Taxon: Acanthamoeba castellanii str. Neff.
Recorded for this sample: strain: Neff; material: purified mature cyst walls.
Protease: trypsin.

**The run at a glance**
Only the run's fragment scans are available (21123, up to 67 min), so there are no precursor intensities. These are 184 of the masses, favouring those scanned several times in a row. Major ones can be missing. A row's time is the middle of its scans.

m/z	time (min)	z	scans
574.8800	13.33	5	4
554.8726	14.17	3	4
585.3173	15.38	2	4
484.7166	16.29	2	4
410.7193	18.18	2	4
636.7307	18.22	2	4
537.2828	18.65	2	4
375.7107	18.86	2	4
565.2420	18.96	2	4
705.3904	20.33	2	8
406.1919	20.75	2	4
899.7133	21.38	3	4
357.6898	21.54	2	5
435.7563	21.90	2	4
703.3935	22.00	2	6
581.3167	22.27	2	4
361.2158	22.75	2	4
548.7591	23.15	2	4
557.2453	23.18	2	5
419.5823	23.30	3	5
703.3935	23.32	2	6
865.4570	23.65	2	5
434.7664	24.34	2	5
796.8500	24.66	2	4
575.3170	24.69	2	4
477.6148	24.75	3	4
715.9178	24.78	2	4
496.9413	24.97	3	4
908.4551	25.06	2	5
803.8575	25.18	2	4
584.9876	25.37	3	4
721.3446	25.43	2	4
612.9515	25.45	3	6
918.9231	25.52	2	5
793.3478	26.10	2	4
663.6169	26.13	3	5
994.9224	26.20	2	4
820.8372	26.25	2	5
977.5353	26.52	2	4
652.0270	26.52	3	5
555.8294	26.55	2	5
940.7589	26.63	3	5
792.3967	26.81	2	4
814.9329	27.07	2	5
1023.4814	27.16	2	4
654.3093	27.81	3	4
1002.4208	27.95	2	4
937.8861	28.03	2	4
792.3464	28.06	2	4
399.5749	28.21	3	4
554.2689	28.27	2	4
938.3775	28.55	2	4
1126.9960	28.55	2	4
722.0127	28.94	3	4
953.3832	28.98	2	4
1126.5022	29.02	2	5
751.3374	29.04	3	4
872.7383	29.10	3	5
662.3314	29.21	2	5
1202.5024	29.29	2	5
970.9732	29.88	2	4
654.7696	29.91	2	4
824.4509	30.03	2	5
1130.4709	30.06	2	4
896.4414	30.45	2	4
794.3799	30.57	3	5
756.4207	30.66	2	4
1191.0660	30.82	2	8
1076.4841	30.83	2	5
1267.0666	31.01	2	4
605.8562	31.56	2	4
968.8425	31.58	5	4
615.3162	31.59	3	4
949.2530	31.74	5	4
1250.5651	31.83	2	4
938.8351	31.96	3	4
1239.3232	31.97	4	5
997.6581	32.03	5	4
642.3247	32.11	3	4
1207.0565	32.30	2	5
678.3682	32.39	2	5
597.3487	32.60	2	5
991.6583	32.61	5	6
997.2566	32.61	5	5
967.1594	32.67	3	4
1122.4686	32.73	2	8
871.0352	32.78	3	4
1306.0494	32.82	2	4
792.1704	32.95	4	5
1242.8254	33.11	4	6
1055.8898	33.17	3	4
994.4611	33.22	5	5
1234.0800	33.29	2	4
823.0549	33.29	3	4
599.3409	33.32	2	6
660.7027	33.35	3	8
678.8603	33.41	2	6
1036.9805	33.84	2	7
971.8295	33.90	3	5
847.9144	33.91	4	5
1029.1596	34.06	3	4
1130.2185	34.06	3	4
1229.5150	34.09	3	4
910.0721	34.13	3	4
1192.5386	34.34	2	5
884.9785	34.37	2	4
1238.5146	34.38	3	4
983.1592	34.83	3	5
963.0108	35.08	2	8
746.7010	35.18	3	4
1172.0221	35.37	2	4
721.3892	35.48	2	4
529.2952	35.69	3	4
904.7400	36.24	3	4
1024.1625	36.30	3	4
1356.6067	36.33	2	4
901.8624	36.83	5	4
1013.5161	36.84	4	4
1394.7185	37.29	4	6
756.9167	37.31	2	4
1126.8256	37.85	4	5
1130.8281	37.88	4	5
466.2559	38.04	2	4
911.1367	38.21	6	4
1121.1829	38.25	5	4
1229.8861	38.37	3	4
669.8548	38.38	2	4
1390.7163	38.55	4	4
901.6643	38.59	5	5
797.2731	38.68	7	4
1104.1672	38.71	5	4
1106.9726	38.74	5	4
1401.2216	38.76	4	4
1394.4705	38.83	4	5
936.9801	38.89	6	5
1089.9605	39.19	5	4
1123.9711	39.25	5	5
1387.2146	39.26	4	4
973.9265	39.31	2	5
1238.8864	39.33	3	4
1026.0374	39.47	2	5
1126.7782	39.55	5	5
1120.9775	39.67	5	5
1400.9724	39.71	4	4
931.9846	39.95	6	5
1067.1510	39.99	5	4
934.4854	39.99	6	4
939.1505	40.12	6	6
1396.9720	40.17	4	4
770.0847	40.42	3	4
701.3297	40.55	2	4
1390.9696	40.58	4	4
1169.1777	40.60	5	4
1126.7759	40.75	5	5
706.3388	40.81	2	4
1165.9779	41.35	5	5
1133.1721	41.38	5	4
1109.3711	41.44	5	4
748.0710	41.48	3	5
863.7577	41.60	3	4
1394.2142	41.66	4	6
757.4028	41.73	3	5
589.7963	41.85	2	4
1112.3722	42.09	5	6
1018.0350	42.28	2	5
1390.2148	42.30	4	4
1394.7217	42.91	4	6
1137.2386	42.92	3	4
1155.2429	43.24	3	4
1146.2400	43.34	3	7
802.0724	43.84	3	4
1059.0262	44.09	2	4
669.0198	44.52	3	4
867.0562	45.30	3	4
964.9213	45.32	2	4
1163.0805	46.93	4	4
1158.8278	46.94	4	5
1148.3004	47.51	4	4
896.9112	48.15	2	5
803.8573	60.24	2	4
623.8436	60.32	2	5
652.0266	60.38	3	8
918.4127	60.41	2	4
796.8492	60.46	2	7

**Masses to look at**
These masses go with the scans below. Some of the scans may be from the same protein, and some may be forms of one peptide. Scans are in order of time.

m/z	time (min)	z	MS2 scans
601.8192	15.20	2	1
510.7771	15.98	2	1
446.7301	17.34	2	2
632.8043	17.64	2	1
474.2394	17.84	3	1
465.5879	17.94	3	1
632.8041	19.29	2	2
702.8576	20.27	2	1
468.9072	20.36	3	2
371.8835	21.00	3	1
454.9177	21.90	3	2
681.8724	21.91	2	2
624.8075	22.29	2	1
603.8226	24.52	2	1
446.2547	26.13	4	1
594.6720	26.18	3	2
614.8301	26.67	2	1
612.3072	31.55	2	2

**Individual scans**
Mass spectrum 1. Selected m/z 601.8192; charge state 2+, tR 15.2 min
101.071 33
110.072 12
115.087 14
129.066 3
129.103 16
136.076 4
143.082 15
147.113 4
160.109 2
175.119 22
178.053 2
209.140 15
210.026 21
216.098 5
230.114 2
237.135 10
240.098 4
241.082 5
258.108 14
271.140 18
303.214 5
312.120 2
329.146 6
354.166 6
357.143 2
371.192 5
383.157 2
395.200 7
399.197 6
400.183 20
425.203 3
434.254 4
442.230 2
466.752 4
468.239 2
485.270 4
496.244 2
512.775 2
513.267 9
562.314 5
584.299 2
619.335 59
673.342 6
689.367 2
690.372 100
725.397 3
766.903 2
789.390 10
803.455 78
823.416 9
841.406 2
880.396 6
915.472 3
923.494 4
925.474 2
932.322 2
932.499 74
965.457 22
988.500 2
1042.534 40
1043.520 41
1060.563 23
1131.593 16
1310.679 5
Peptide: AAQELAGQMKR 99%
Ion assignments:
y6	690.372
y7	803.455
y8	932.499
y5	619.335
Imm-Q	101.071
y9	1060.563
y1	175.119
b4	400.183
b3	271.140
y10	1131.593
b2	143.082
internal QE	258.108
a2	115.087
b5	513.267
internal AQE	329.146
y6-NH3	673.342
y2	303.214
internal QEL	371.192
y4	562.314
y3	434.254
internal QE-H2O	240.098
a5	485.270
y8++	466.752
internal AG	129.066
y8-NH3	915.472
b6	584.299
b4-NH3	383.157
internal AQEL	442.230
internal QE-CO	230.114
b5-NH3	496.244

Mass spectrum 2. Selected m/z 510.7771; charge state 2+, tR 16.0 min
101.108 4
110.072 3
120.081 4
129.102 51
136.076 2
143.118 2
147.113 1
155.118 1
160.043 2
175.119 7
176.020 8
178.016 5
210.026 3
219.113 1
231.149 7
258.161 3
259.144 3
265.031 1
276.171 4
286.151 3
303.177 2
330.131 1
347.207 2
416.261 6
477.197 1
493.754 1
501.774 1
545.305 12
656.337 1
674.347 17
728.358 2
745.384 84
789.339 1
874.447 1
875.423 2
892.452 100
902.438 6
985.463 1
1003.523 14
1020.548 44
Peptide: KFAEEIQR 99%
Ion assignments:
y7	892.452
y6	745.384
parent	1020.548
y5	674.347
y4	545.305
y1	175.119
y3	416.261
a1	101.108
b2	276.171
Imm-F	120.081
b2-NH3	259.144
y2-NH3	286.151
b2-H2O	258.161
y7-NH3	875.423
y2	303.177
y6-NH3	728.358
b3	347.207
y7-H2O	874.447
internal FAEE	477.197
y5-H2O	656.337
internal AEE	330.131
parent-H2O++	501.774
internal FA	219.113

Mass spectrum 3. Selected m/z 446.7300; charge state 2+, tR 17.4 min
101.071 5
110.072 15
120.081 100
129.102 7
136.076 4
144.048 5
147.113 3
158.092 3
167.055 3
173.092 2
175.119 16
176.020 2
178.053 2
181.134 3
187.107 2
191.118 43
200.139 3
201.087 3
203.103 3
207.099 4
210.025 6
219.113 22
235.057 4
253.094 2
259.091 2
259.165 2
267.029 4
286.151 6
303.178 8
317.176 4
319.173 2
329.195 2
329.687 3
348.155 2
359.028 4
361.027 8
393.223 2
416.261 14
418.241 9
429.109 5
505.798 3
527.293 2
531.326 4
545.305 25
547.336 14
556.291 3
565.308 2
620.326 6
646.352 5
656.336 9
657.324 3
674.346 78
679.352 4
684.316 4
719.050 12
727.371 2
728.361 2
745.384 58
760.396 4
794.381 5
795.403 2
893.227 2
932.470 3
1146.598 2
Compared with scan 2, this peptide measures about 128.09 Da lighter. Shared peaks include scan 2's y1, y2, y3, y4, y5 and y6. Moved by the same mass: scan 2's b3 to 219.113 (b2 here).
Peptide: FAEEIQR 99%
Ion assignments:
Imm-F	120.081
y5	674.346
y6	745.384
a2	191.118
y4	545.305
b2	219.113
y1	175.119
y3	416.261
y5-H2O	656.336
y2	303.178
y2-NH3	286.151
Imm-Q	101.071
y5-NH3	657.324
internal AE	201.087
y1-NH3	158.092
internal EE	259.091
y4-H2O	527.293
y6-H2O	727.371
b3	348.155
internal AE-CO	173.092
y6-NH3	728.361

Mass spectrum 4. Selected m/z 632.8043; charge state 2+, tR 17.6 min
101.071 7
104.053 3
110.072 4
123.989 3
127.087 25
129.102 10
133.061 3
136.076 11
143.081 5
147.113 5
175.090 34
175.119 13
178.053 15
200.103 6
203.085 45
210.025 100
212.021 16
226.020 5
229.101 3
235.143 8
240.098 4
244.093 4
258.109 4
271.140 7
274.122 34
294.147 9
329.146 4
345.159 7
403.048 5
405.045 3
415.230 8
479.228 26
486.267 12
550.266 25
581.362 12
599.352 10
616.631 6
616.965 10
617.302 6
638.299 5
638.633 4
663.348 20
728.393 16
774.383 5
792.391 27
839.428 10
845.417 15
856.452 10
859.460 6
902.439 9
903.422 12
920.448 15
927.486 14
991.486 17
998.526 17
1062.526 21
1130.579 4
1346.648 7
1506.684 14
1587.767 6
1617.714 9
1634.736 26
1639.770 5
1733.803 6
Peptide: AMAAQELAGQM[+15.9949]K 99%
Ion assignments:
b2	203.085
a2	175.090
b3	274.122
y7	792.391
y4	479.228
y5	550.266
y10	1062.526
y6	663.348
y10-CH4SO	998.526
y9	991.486
y7-CH4SO	728.393
y8	920.448
y9-CH4SO	927.486
y5-CH4SO	486.267
y8-NH3	903.422
y8-CH4SO	856.452
y1-H2O	129.102
y6-CH4SO	599.352
y2	294.147
y8-H2O	902.439
y4-CH4SO	415.230
Imm-Q	101.071
b4	345.159
internal AAQ	271.140
y7-H2O	774.383
y1	147.113
internal AQE	329.146
Imm-M	104.053

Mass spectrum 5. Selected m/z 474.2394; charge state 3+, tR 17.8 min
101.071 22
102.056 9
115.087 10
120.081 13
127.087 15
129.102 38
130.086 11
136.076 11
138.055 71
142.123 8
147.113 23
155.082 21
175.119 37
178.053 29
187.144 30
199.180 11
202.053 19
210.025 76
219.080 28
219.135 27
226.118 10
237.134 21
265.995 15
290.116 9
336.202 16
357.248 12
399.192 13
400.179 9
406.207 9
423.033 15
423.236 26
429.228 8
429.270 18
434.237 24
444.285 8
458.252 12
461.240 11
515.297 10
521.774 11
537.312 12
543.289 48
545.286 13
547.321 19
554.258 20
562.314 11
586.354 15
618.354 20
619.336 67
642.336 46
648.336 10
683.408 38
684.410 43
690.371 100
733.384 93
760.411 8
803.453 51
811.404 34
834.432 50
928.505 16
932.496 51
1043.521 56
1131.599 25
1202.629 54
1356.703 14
Against scan 1, the neutral mass is about 218.07 Da heavier. Recurring here: scan 1's y1, y4, y5, y6, y7, y8 and y10.
Peptide: AM[+15.9949]AAQELAGQMKR 99%
Ion assignments:
y6	690.371
y5	619.336
y9-NH3	1043.521
y11	1202.629
y7	803.453
y8	932.496
y1	175.119
b2	219.080
y10	1131.599
Imm-Q	101.071
b2-CH4SO	155.082
b6-CH4SO	554.258
y4-NH3	545.286
y9-H2O++	521.774
y4	562.314
b3-CH4SO	226.118
Imm-E	102.056
b3	290.116

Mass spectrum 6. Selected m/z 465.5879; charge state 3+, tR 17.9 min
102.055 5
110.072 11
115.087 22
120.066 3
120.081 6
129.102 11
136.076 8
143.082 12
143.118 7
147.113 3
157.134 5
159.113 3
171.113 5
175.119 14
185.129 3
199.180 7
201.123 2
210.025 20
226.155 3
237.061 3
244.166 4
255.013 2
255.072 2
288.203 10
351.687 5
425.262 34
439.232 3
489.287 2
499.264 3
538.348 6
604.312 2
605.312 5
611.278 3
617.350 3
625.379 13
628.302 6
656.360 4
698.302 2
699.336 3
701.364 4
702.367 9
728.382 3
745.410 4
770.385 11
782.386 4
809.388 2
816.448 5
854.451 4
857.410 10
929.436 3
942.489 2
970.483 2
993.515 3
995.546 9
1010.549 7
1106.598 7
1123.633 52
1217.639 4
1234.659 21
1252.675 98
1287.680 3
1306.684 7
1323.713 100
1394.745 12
Peptide: AAELRNDSIHVR[+14.0157] 30%
Ion assignments:
y11	1323.713
y10	1252.675
y9	1123.633
y3	425.262
a2	115.087
y10-H2O	1234.659
y5	625.379
parent	1394.745
b2	143.082
Imm-H	110.072
b7	770.385
y2	288.203
b8	857.410
y9-NH3	1106.598
y11-NH3	1306.684
y8	1010.549
y4	538.348
Imm-E	102.055
y7	854.451
y8-NH3	993.515
internal LRND	499.264
internal SI	201.123

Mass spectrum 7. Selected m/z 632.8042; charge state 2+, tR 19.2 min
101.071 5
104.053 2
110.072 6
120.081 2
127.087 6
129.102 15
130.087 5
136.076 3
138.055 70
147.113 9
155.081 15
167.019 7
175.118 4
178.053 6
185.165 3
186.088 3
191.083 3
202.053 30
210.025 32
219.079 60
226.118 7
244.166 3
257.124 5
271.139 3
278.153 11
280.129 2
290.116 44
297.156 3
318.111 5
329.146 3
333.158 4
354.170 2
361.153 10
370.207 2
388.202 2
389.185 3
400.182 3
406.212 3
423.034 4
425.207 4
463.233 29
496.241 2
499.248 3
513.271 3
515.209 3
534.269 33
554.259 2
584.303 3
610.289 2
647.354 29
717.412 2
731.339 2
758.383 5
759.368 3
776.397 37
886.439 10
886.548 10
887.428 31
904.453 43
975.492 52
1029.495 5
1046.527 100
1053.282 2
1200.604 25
Compared with scan 5, this peptide measures about 156.10 Da lighter. The peaks in common include scan 5's b2 and b3. Shifted by that mass: scan 5's y4 to 406.212 (y3 here), y5 to 463.233 (y4 here), y6 to 534.269 (y5 here), y7 to 647.354 (y6 here), y8 to 776.397 (y7 here).
Peptide: AM[+15.9949]AAQELAGQMK 99%
Ion assignments:
y10	1046.527
b2	219.079
y9	975.492
b3	290.116
y8	904.453
y7	776.397
y5	534.269
y8-NH3	887.428
y4	463.233
y6	647.354
y1-H2O	129.102
b2-CH4SO	155.081
y2	278.153
b4	361.153
y8-H2O	886.439
y1	147.113
b3-CH4SO	226.118
Imm-Q	101.071
y7-H2O	758.383
y1-NH3	130.087
y10-NH3	1029.495
internal AGQ	257.124
a4	333.158
y3	406.212
internal AAQE	400.182
b4-CH4SO	297.156
internal AAQ	271.139
a2	191.083
internal GQ	186.088
y3-NH3	389.185
internal AQE	329.146
y7-NH3	759.368
Imm-M	104.053
y3-H2O	388.202
b7	731.339
internal LAGQ	370.207
b6-CH4SO	554.259

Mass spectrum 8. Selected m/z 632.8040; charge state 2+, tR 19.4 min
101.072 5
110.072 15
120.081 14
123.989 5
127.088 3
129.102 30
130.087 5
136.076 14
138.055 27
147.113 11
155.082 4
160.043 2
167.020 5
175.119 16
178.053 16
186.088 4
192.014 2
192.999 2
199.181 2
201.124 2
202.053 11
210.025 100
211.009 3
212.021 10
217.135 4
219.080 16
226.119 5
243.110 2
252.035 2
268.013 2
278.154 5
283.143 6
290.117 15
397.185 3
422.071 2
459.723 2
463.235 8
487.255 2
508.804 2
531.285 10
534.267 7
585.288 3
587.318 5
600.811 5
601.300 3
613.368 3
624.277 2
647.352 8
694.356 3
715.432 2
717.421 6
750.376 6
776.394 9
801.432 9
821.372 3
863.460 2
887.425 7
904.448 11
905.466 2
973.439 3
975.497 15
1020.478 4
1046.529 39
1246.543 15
Same precursor as scan 7 and at about the same time. Recurring here: scan 7's y2, y4, y5, y6, y7, y8, y9 and y10.
Peptide: AM[+15.9949]AAQELAGQMK 99%
Ion assignments:
y10	1046.529
y1-H2O	129.102
b2	219.080
b3	290.117
y9	975.497
y8	904.448
y1	147.113
y7	776.394
y6	647.352
y4	463.235
y8-NH3	887.425
y5	534.267
y2	278.154
b3-CH4SO	226.119
y1-NH3	130.087
Imm-Q	101.072
b2-CH4SO	155.082

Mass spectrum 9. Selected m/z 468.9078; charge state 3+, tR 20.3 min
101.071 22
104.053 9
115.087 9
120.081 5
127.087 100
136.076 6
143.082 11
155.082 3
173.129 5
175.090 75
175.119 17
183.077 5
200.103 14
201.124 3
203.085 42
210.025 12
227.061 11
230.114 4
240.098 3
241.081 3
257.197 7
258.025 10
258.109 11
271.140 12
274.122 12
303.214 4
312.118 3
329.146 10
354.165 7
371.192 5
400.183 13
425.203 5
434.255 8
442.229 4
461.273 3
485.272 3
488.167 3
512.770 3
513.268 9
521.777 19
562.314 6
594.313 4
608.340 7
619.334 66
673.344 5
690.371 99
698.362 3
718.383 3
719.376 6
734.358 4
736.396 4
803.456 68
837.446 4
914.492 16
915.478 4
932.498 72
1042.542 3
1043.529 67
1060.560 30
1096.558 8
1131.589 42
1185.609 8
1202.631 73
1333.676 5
Against scan 5, this peptide measures about 15.99 Da lighter. Shared peaks include that scan's y1, y4, y5, y6, y7, y8, y10 and y11. Shifted by that mass: scan 5's b2 to 203.085, b3 to 274.122.
Peptide: AMAAQELAGQMKR 99%
Ion assignments:
y6	690.371
a2	175.090
y11	1202.631
y8	932.498
y7	803.456
y9-NH3	1043.529
y5	619.334
y10	1131.589
b2	203.085
y9	1060.560
Imm-Q	101.071
y9-H2O++	521.777
y1	175.119
y8-H2O	914.492
internal AQ	200.103
internal AAQE	400.183
b3	274.122
internal AAQ	271.140
internal QE	258.109
internal AA	143.082
internal AQE	329.146
internal AA-CO	115.087
Imm-M	104.053
y3	434.255
y11-NH3	1185.609
y4	562.314
y12	1333.676
y6-NH3	673.344
internal QEL	371.192
y2	303.214
internal QE-CO	230.114
internal AQEL	442.229
y8-NH3	915.478
y9-H2O	1042.542
internal QE-H2O	240.098

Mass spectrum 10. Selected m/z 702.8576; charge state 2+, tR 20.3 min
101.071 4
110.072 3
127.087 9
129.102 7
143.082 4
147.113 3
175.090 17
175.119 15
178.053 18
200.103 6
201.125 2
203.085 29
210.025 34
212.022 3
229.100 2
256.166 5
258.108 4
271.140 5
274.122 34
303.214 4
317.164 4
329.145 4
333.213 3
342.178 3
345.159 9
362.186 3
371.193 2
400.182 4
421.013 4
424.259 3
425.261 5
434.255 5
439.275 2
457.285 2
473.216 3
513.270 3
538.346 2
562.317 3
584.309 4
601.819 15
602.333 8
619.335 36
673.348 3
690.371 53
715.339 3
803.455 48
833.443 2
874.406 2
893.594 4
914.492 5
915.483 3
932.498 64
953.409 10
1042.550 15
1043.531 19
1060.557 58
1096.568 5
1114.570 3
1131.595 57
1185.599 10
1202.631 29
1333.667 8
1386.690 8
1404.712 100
The same neutral mass as scan 9, in a different charge state and at about the same time. Recurring here: that scan's y5, y6, y7, y8, y9, y10, y11 and y12.
Peptide: AMAAQELAGQMKR 99%
Ion assignments:
parent	1404.712
y8	932.498
y9	1060.557
y10	1131.595
y6	690.371
y7	803.455
y5	619.335
b3	274.122
b2	203.085
y11	1202.631
y9-NH3	1043.531
a2	175.090
y11++	601.819
y9-H2O	1042.550
y1	175.119
y11-NH3	1185.599
b4	345.159
y12	1333.667
internal AQ	200.103
y3	434.255
internal AAQ	271.140
y8-H2O	914.492
internal AQE	329.145
Imm-Q	101.071
a4	317.164
internal AAQE	400.182
internal QE	258.108
y2	303.214
internal AA	143.082
b7	715.339
y10-NH3	1114.570
y4	562.317
b5	473.216
y6-NH3	673.348
internal QEL	371.193

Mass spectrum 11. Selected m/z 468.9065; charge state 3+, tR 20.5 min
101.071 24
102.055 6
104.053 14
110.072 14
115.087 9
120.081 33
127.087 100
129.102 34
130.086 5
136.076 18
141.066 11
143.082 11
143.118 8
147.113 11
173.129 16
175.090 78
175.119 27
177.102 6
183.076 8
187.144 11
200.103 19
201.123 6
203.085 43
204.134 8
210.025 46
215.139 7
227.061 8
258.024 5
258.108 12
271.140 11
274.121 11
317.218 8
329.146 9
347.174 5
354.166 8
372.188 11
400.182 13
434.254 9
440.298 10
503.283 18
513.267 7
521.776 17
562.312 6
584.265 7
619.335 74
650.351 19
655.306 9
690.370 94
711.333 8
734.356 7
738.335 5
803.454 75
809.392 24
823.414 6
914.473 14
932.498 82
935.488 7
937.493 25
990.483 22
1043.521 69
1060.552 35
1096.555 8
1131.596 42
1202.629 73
The same neutral mass as scan 10, at another charge and at about the same time. The peaks in common include that scan's y4, y5, y6, y7, y8, y9, y10 and y11.
Peptide: AMAAQELAGQMKR 99%
Ion assignments:
y6	690.370
y8	932.498
a2	175.090
y7	803.454
y5	619.335
y11	1202.629
y9-NH3	1043.521
b2	203.085
y10	1131.596
y9	1060.552
y1	175.119
Imm-Q	101.071
internal AQ	200.103
y9-H2O++	521.776
Imm-M	104.053
internal AAQE	400.182
internal QE	258.108
internal AA	143.082
internal AAQ	271.140
b3	274.121
internal AQE	329.146
internal AA-CO	115.087
y3	434.254
Imm-E	102.055
y4	562.312

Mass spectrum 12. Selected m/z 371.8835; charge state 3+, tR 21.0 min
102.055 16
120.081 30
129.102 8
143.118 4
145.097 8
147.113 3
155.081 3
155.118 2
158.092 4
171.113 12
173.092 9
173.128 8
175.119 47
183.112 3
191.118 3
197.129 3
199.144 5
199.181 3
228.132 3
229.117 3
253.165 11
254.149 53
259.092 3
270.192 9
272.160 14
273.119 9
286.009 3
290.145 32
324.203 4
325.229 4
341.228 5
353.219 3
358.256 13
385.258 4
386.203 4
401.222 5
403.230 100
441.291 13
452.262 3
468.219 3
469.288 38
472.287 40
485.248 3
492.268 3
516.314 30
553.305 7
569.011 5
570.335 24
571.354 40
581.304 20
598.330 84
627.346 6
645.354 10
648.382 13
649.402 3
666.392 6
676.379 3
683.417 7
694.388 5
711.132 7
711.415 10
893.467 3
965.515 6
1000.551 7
Peptide: LRAQELLDR 99%
Ion assignments:
y3	403.230
b5	598.330
y1	175.119
b4	469.288
y2	290.145
y4	516.314
a5	570.335
b5-NH3	581.304
Imm-E	102.055
a4	441.291
b2-NH3	253.165
b6	711.415
y5	645.354
b2	270.192
y2-NH3	273.119
y8	1000.551
a6	683.417
y5-H2O	627.346
b3	341.228
b6-NH3	694.388
y1-NH3	158.092
b3-NH3	324.203
y3-NH3	386.203
y8-NH3++	492.268
b4-NH3	452.262
internal RAQE	485.248
internal LD	229.117

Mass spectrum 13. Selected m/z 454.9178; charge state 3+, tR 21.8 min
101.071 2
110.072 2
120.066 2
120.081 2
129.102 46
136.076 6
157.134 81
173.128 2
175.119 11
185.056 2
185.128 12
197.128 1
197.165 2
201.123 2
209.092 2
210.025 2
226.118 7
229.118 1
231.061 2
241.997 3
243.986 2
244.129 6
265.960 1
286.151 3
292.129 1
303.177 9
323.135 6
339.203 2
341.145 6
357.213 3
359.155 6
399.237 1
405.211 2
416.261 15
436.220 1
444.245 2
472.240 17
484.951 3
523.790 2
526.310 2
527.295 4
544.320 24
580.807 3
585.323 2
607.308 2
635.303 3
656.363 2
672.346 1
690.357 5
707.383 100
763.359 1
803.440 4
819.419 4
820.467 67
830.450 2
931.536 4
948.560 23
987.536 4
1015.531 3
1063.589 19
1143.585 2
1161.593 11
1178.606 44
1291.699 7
Peptide: AIDDKLYQIQR 99%
Ion assignments:
y5	707.383
a2	157.134
y6	820.467
y9	1178.606
y4	544.320
y7	948.560
y8	1063.589
internal IDDK	472.240
y3	416.261
b2	185.128
y1	175.119
y9-NH3	1161.593
y2	303.177
y10	1291.699
internal DK	244.129
internal DDK	359.155
Imm-Y	136.076
y5-NH3	690.357
y4-NH3	527.295
y7-NH3	931.536
y6-NH3	803.440
b7	819.419
y2-NH3	286.151
y9-H2O++	580.807
internal DKL	357.213
internal ID-CO	201.123
b6	656.363
internal LYQ	405.211
Imm-Q	101.071
y4-H2O	526.310
internal DD	231.061
y8-NH3++	523.790
internal YQ	292.129
internal ID	229.118
y3-NH3	399.237

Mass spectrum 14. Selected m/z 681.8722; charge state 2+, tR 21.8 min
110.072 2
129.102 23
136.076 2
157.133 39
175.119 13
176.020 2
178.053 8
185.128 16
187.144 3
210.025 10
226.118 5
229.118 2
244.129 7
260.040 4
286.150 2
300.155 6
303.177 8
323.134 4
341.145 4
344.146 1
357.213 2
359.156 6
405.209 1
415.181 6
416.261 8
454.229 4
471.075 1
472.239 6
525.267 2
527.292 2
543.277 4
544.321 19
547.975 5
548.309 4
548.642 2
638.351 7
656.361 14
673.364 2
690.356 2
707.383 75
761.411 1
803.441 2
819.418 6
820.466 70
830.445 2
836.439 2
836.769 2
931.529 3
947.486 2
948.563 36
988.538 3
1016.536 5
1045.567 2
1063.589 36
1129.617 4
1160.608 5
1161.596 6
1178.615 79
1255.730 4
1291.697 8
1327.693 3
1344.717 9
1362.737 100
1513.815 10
The same neutral mass as scan 13, in a different charge state and at about the same time. Shared peaks include scan 13's y3, y4, y5, y6, y7, y8, y9 and y10.
Peptide: AIDDKLYQIQR 99%
Ion assignments:
parent	1362.737
y9	1178.615
y5	707.383
y6	820.466
a2	157.133
y7	948.563
y8	1063.589
y4	544.321
b2	185.128
b6	656.361
y1	175.119
y3	416.261
y10	1291.697
y2	303.177
b6-H2O	638.351
internal DK	244.129
internal DDK	359.156
b4	415.181
y9-NH3	1161.596
b7	819.418
internal IDDK	472.239
b3	300.155
y9-H2O	1160.608
b5	543.277
y7-NH3	931.529
b5-H2O	525.267
y2-NH3	286.150
internal DKL	357.213
y4-NH3	527.292
parent-NH3++	673.364
b8	947.486
Imm-Y	136.076
y6-NH3	803.441
internal ID	229.118
y5-NH3	690.356
internal IDD	344.146

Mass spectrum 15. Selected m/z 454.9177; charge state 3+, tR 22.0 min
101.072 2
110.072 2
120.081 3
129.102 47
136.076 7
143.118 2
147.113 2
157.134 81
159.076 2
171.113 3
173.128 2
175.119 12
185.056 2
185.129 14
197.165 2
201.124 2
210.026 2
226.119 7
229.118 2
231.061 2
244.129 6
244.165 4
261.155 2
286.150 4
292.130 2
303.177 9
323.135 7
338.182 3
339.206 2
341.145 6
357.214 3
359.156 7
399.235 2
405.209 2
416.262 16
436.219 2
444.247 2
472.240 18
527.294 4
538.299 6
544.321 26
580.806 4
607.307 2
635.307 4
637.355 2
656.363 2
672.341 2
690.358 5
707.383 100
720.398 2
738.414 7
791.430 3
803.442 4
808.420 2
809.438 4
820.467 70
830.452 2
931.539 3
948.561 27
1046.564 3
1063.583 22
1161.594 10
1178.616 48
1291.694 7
The same precursor as scan 13 and at about the same time. Shared peaks include that scan's y3, y4, y5, y6, y7, y8, y9 and y10.
Peptide: AIDDKLYQIQR 99%
Ion assignments:
y5	707.383
a2	157.134
y6	820.467
y9	1178.616
y7	948.561
y4	544.321
y8	1063.583
internal IDDK	472.240
y3	416.262
b2	185.129
y1	175.119
y9-NH3	1161.594
y2	303.177
y10	1291.694
internal DDK	359.156
Imm-Y	136.076
internal DK	244.129
y5-NH3	690.358
y6-NH3	803.442
y4-NH3	527.294
y9-H2O++	580.806
y2-NH3	286.150
y7-NH3	931.539
internal DKL	357.214
y8-NH3	1046.564
Imm-Q	101.072
b6	656.363
internal DD	231.061
y3-NH3	399.235
internal ID-CO	201.124
y10-H2O++	637.355
internal YQ	292.130
internal ID	229.118

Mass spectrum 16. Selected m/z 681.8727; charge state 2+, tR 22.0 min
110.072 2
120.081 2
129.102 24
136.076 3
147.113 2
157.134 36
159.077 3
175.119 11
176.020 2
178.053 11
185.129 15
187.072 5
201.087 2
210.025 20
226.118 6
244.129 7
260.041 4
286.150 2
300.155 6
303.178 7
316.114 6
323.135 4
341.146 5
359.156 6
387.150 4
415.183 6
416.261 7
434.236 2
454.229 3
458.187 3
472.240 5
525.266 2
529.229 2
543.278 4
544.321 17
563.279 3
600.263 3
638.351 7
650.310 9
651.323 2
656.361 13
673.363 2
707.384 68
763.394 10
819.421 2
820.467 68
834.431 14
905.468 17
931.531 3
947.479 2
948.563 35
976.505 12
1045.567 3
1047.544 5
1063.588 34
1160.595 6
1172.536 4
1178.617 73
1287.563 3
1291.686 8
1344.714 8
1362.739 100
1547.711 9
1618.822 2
The same neutral mass as scan 15, in a different charge state and at about the same time. Recurring here: that scan's y2, y3, y4, y5, y6, y7, y8 and y9.
Peptide: AIDDKLYQIQR 99%
Ion assignments:
parent	1362.739
y9	1178.617
y6	820.467
y5	707.384
a2	157.134
y7	948.563
y8	1063.588
y4	544.321
b2	185.129
b6	656.361
y1	175.119
y3	416.261
internal DK	244.129
b6-H2O	638.351
y2	303.178
y9-H2O	1160.595
b3	300.155
internal DDK	359.156
b4	415.183
internal IDDK	472.240
b5	543.278
Imm-Y	136.076
y7-NH3	931.531
b7	819.421
parent-NH3++	673.363
y2-NH3	286.150
b8	947.479
b5-H2O	525.266

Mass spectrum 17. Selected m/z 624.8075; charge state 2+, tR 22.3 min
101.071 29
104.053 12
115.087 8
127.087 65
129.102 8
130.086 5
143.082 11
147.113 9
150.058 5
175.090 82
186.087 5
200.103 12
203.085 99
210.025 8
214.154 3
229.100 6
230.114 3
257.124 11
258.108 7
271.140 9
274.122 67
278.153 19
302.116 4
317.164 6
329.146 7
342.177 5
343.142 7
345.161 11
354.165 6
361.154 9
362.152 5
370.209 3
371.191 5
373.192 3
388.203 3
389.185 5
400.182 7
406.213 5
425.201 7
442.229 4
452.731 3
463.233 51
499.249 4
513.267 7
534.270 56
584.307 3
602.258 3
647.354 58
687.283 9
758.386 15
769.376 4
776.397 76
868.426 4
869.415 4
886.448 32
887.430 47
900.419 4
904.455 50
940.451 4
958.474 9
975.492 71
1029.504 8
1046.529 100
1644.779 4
Against scan 8, this peptide measures about 15.99 Da lighter. The peaks in common include scan 8's y2, y4, y5, y6, y7, y8, y9 and y10. Shifted by that mass: scan 8's b2 to 203.085, b3 to 274.122.
Peptide: AMAAQELAGQMK 99%
Ion assignments:
y10	1046.529
b2	203.085
a2	175.090
y7	776.397
y9	975.492
b3	274.122
y6	647.354
y5	534.270
y4	463.233
y8	904.455
y8-NH3	887.430
y8-H2O	886.448
Imm-Q	101.071
y2	278.153
y7-H2O	758.386
Imm-M	104.053
internal AQ	200.103
internal AA	143.082
b4	345.161
internal AGQ	257.124
internal AAQ	271.140
y1	147.113
y9-NH3	958.474
y1-H2O	129.102
y10-NH3	1029.504
internal AA-CO	115.087
internal AQE	329.146
internal AAQE	400.182
internal QE	258.108
a4	317.164
y3-NH3	389.185
y3	406.213
y1-NH3	130.086
internal GQ	186.087
internal QEL	371.191
internal AQEL	442.229
b6	602.258
y3-H2O	388.203
internal QE-CO	230.114
internal LAGQ	370.209
y8++	452.731

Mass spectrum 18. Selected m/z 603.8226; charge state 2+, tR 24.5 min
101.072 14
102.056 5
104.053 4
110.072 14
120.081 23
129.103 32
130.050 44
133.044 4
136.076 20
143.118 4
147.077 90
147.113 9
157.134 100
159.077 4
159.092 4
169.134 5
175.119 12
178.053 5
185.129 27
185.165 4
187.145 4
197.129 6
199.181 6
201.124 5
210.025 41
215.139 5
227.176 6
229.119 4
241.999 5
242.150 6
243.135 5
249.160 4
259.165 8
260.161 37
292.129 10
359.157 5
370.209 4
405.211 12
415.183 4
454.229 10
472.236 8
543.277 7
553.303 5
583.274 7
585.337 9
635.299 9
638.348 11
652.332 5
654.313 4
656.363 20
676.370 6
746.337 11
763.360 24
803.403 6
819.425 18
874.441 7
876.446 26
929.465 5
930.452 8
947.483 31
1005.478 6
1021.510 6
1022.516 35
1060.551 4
Against scan 14, this peptide measures about 156.10 Da lighter. Recurring here: that scan's b2, b4, b5, b6, b7 and b8. Moved by the same mass: scan 14's y2 to 147.077 (y1 here), y3 to 260.161 (y2 here), y9 to 1022.516 (y8 here).
Peptide: AIDDKLYQIQ 99%
Ion assignments:
a2	157.134
y1	147.077
y1-NH3	130.050
y2	260.161
y8	1022.516
b8	947.483
b2	185.129
Imm-Y	136.076
b6	656.363
b7	819.425
Imm-Q	101.072
internal LYQ	405.211
b6-H2O	638.348
internal YQ	292.129
b8-NH3	930.452
b5	543.277
y2-H2O	242.150
b8-H2O	929.465
internal DDK	359.157
internal ID-CO	201.124
y2-NH3	243.135
b4	415.183
internal ID	229.119
y3-H2O	370.209

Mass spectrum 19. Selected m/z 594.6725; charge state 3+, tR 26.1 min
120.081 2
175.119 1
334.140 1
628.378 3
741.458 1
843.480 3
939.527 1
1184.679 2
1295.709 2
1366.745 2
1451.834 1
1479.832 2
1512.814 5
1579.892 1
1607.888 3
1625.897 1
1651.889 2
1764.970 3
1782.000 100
Peptide: LRAQELLDRAEALQR 99%
Ion assignments:
parent	1782.000
y13	1512.814
b14	1607.888
y7	843.480
b13	1479.832
y14-NH3	1651.889
b12	1366.745
y10	1184.679
b11	1295.709
b8	939.527
y1	175.119
a13	1451.834
a14	1579.892

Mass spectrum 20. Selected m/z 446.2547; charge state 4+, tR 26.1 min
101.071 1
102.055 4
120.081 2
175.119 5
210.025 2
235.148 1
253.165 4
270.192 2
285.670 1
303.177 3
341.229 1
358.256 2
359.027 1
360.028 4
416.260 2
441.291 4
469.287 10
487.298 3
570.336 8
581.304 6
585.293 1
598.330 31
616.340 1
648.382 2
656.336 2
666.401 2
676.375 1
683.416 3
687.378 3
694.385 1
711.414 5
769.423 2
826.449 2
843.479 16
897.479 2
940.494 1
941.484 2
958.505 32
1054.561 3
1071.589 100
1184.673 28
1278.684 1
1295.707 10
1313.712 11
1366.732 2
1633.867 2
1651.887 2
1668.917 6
Same neutral mass as scan 19, at another charge and at about the same time. Shared peaks include that scan's b11, b12, y1, y7 and y10.
Peptide: LRAQELLDRAEALQR 99%
Ion assignments:
y9	1071.589
y8	958.505
b5	598.330
y10	1184.673
y7	843.479
y11	1313.712
b4	469.287
b11	1295.707
a5	570.336
b5-NH3	581.304
y14	1668.917
y1	175.119
b6	711.414
Imm-E	102.055
b2-NH3	253.165
a4	441.291
y6	687.378
a6	683.416
y2	303.177
y4	487.298
y9-NH3	1054.561
b2	270.192
y7-NH3	826.449
y3	416.260
y14-NH3	1651.887
b12	1366.732
y8-NH3	941.484
b3	341.229
b6-NH3	694.385
y5	616.340
y8-H2O	940.494
Imm-Q	101.071
b11-NH3	1278.684
b4++	235.148

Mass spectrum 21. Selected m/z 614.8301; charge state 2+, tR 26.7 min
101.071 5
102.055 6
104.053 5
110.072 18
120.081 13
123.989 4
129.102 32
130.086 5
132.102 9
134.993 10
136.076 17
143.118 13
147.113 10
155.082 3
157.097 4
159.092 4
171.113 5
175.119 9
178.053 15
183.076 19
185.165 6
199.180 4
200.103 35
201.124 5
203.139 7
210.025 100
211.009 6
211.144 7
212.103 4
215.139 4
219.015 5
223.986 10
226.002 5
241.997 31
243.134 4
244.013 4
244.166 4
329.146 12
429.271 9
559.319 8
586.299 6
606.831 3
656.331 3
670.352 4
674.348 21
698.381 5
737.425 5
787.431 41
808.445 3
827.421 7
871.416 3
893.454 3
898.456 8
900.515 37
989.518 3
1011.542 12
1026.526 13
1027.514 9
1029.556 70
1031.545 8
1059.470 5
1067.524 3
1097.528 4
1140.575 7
Peptide: AQELLDRAEAL 99%
Ion assignments:
y9	1029.556
y7	787.431
y8	900.515
b2	200.103
y6	674.348
b2-NH3	183.076
b9	1026.526
y9-H2O	1011.542
b3	329.146
y1	132.102
y5	559.319
y2	203.139
Imm-E	102.055
Imm-Q	101.071
y6-H2O	656.331

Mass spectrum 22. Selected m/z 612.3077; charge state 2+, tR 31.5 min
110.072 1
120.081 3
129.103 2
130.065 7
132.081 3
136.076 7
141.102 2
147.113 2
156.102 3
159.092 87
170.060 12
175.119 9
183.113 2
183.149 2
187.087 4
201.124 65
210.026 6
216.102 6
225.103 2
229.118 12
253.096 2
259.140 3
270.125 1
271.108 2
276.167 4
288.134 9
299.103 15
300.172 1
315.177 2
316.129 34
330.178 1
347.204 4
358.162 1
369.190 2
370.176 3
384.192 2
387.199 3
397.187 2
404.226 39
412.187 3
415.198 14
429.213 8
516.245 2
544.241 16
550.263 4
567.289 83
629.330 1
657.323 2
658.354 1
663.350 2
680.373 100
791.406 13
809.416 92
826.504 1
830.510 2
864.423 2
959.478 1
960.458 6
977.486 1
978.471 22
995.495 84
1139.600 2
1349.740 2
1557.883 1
Peptide: DIWELYGATR 99%
Ion assignments:
y6	680.373
y7	809.416
Imm-W	159.092
y8	995.495
y5	567.289
a2	201.124
y4	404.226
internal WE	316.129
y8-NH3	978.471
b4	544.241
b3	415.198
y7-H2O	791.406
b2	229.118
internal WE-CO	288.134
y1	175.119
internal IWE	429.213
Imm-Y	136.076
y3	347.204
y2	276.167
y5-NH3	550.263
y2-NH3	259.140
a3	387.199
a4	516.245
b5	657.323
y6-NH3	663.350
b3-H2O	397.187
internal IW	300.172
y3-NH3	330.178
a5	629.330
y8-H2O	977.486

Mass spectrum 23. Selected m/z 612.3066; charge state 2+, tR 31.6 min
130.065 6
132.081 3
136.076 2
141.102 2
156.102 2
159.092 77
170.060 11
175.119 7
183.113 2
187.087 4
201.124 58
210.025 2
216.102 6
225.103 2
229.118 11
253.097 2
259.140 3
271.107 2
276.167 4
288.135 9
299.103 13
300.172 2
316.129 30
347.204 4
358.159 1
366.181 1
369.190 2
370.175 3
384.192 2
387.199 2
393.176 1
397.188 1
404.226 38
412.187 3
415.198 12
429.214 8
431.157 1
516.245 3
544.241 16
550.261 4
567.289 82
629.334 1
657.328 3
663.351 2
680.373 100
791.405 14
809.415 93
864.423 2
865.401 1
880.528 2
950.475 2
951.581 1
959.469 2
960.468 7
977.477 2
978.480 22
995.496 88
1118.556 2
Same precursor as scan 22 and at about the same time. Shared peaks include that scan's y1, y2, y3, y4, y5, y6, y7 and y8.
Peptide: DIWELYGATR 99%
Ion assignments:
y6	680.373
y7	809.415
y8	995.496
y5	567.289
Imm-W	159.092
a2	201.124
y4	404.226
internal WE	316.129
b4	544.241
y7-H2O	791.405
b3	415.198
b2	229.118
internal WE-CO	288.135
internal IWE	429.214
y1	175.119
y3	347.204
y5-NH3	550.261
y2	276.167
y2-NH3	259.140
b5	657.328
a4	516.245
a3	387.199
Imm-Y	136.076
y6-NH3	663.351
y8-H2O	977.477
internal IW	300.172
b3-H2O	397.188
a5	629.334
internal YGAT	393.176

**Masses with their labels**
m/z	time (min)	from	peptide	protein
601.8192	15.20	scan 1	AAQELAGQMKR	Uncharacterized protein (L8HBI7)
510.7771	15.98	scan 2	KFAEEIQR	Uncharacterized protein (L8HBI7)
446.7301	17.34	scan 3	FAEEIQR	Uncharacterized protein (L8HBI7)
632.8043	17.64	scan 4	AMAAQELAGQM[+15.9949]K	Uncharacterized protein (L8HBI7)
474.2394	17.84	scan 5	AM[+15.9949]AAQELAGQMKR	Uncharacterized protein (L8HBI7)
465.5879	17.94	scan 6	AAELRNDSIHVR[+14.0157] (only a guess)	Uncharacterized protein (L8HBI7), if the peptide is right
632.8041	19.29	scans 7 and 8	AM[+15.9949]AAQELAGQMK	Uncharacterized protein (L8HBI7)
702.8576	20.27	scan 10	AMAAQELAGQMKR	Uncharacterized protein (L8HBI7)
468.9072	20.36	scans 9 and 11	AMAAQELAGQMKR	Uncharacterized protein (L8HBI7)
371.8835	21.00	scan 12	LRAQELLDR	Uncharacterized protein (L8HBI7)
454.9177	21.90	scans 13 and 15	AIDDKLYQIQR	Uncharacterized protein (L8HBI7)
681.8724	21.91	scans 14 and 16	AIDDKLYQIQR	Uncharacterized protein (L8HBI7)
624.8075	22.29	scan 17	AMAAQELAGQMK	Uncharacterized protein (L8HBI7)
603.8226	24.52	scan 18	AIDDKLYQIQ	Uncharacterized protein (L8HBI7)
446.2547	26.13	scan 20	LRAQELLDRAEALQR	Uncharacterized protein (L8HBI7)
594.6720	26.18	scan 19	LRAQELLDRAEALQR	Uncharacterized protein (L8HBI7)
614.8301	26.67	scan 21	AQELLDRAEAL	Uncharacterized protein (L8HBI7)
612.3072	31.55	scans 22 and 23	DIWELYGATR	Uncharacterized protein (L8HBI7)

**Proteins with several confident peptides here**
- Scans 1, 2, 3, 4, 5, 7, 8, 9, 10, 11, 12, 13, 14, 15, 16, 17, 18, 19, 20, 21, 22 and 23: 11 peptides of Uncharacterized protein (ACA1_142840, L8HBI7). These scans cover residues 325-348, 355-379 and 413-420 of its 452 residues. Scan 6 may belong here too.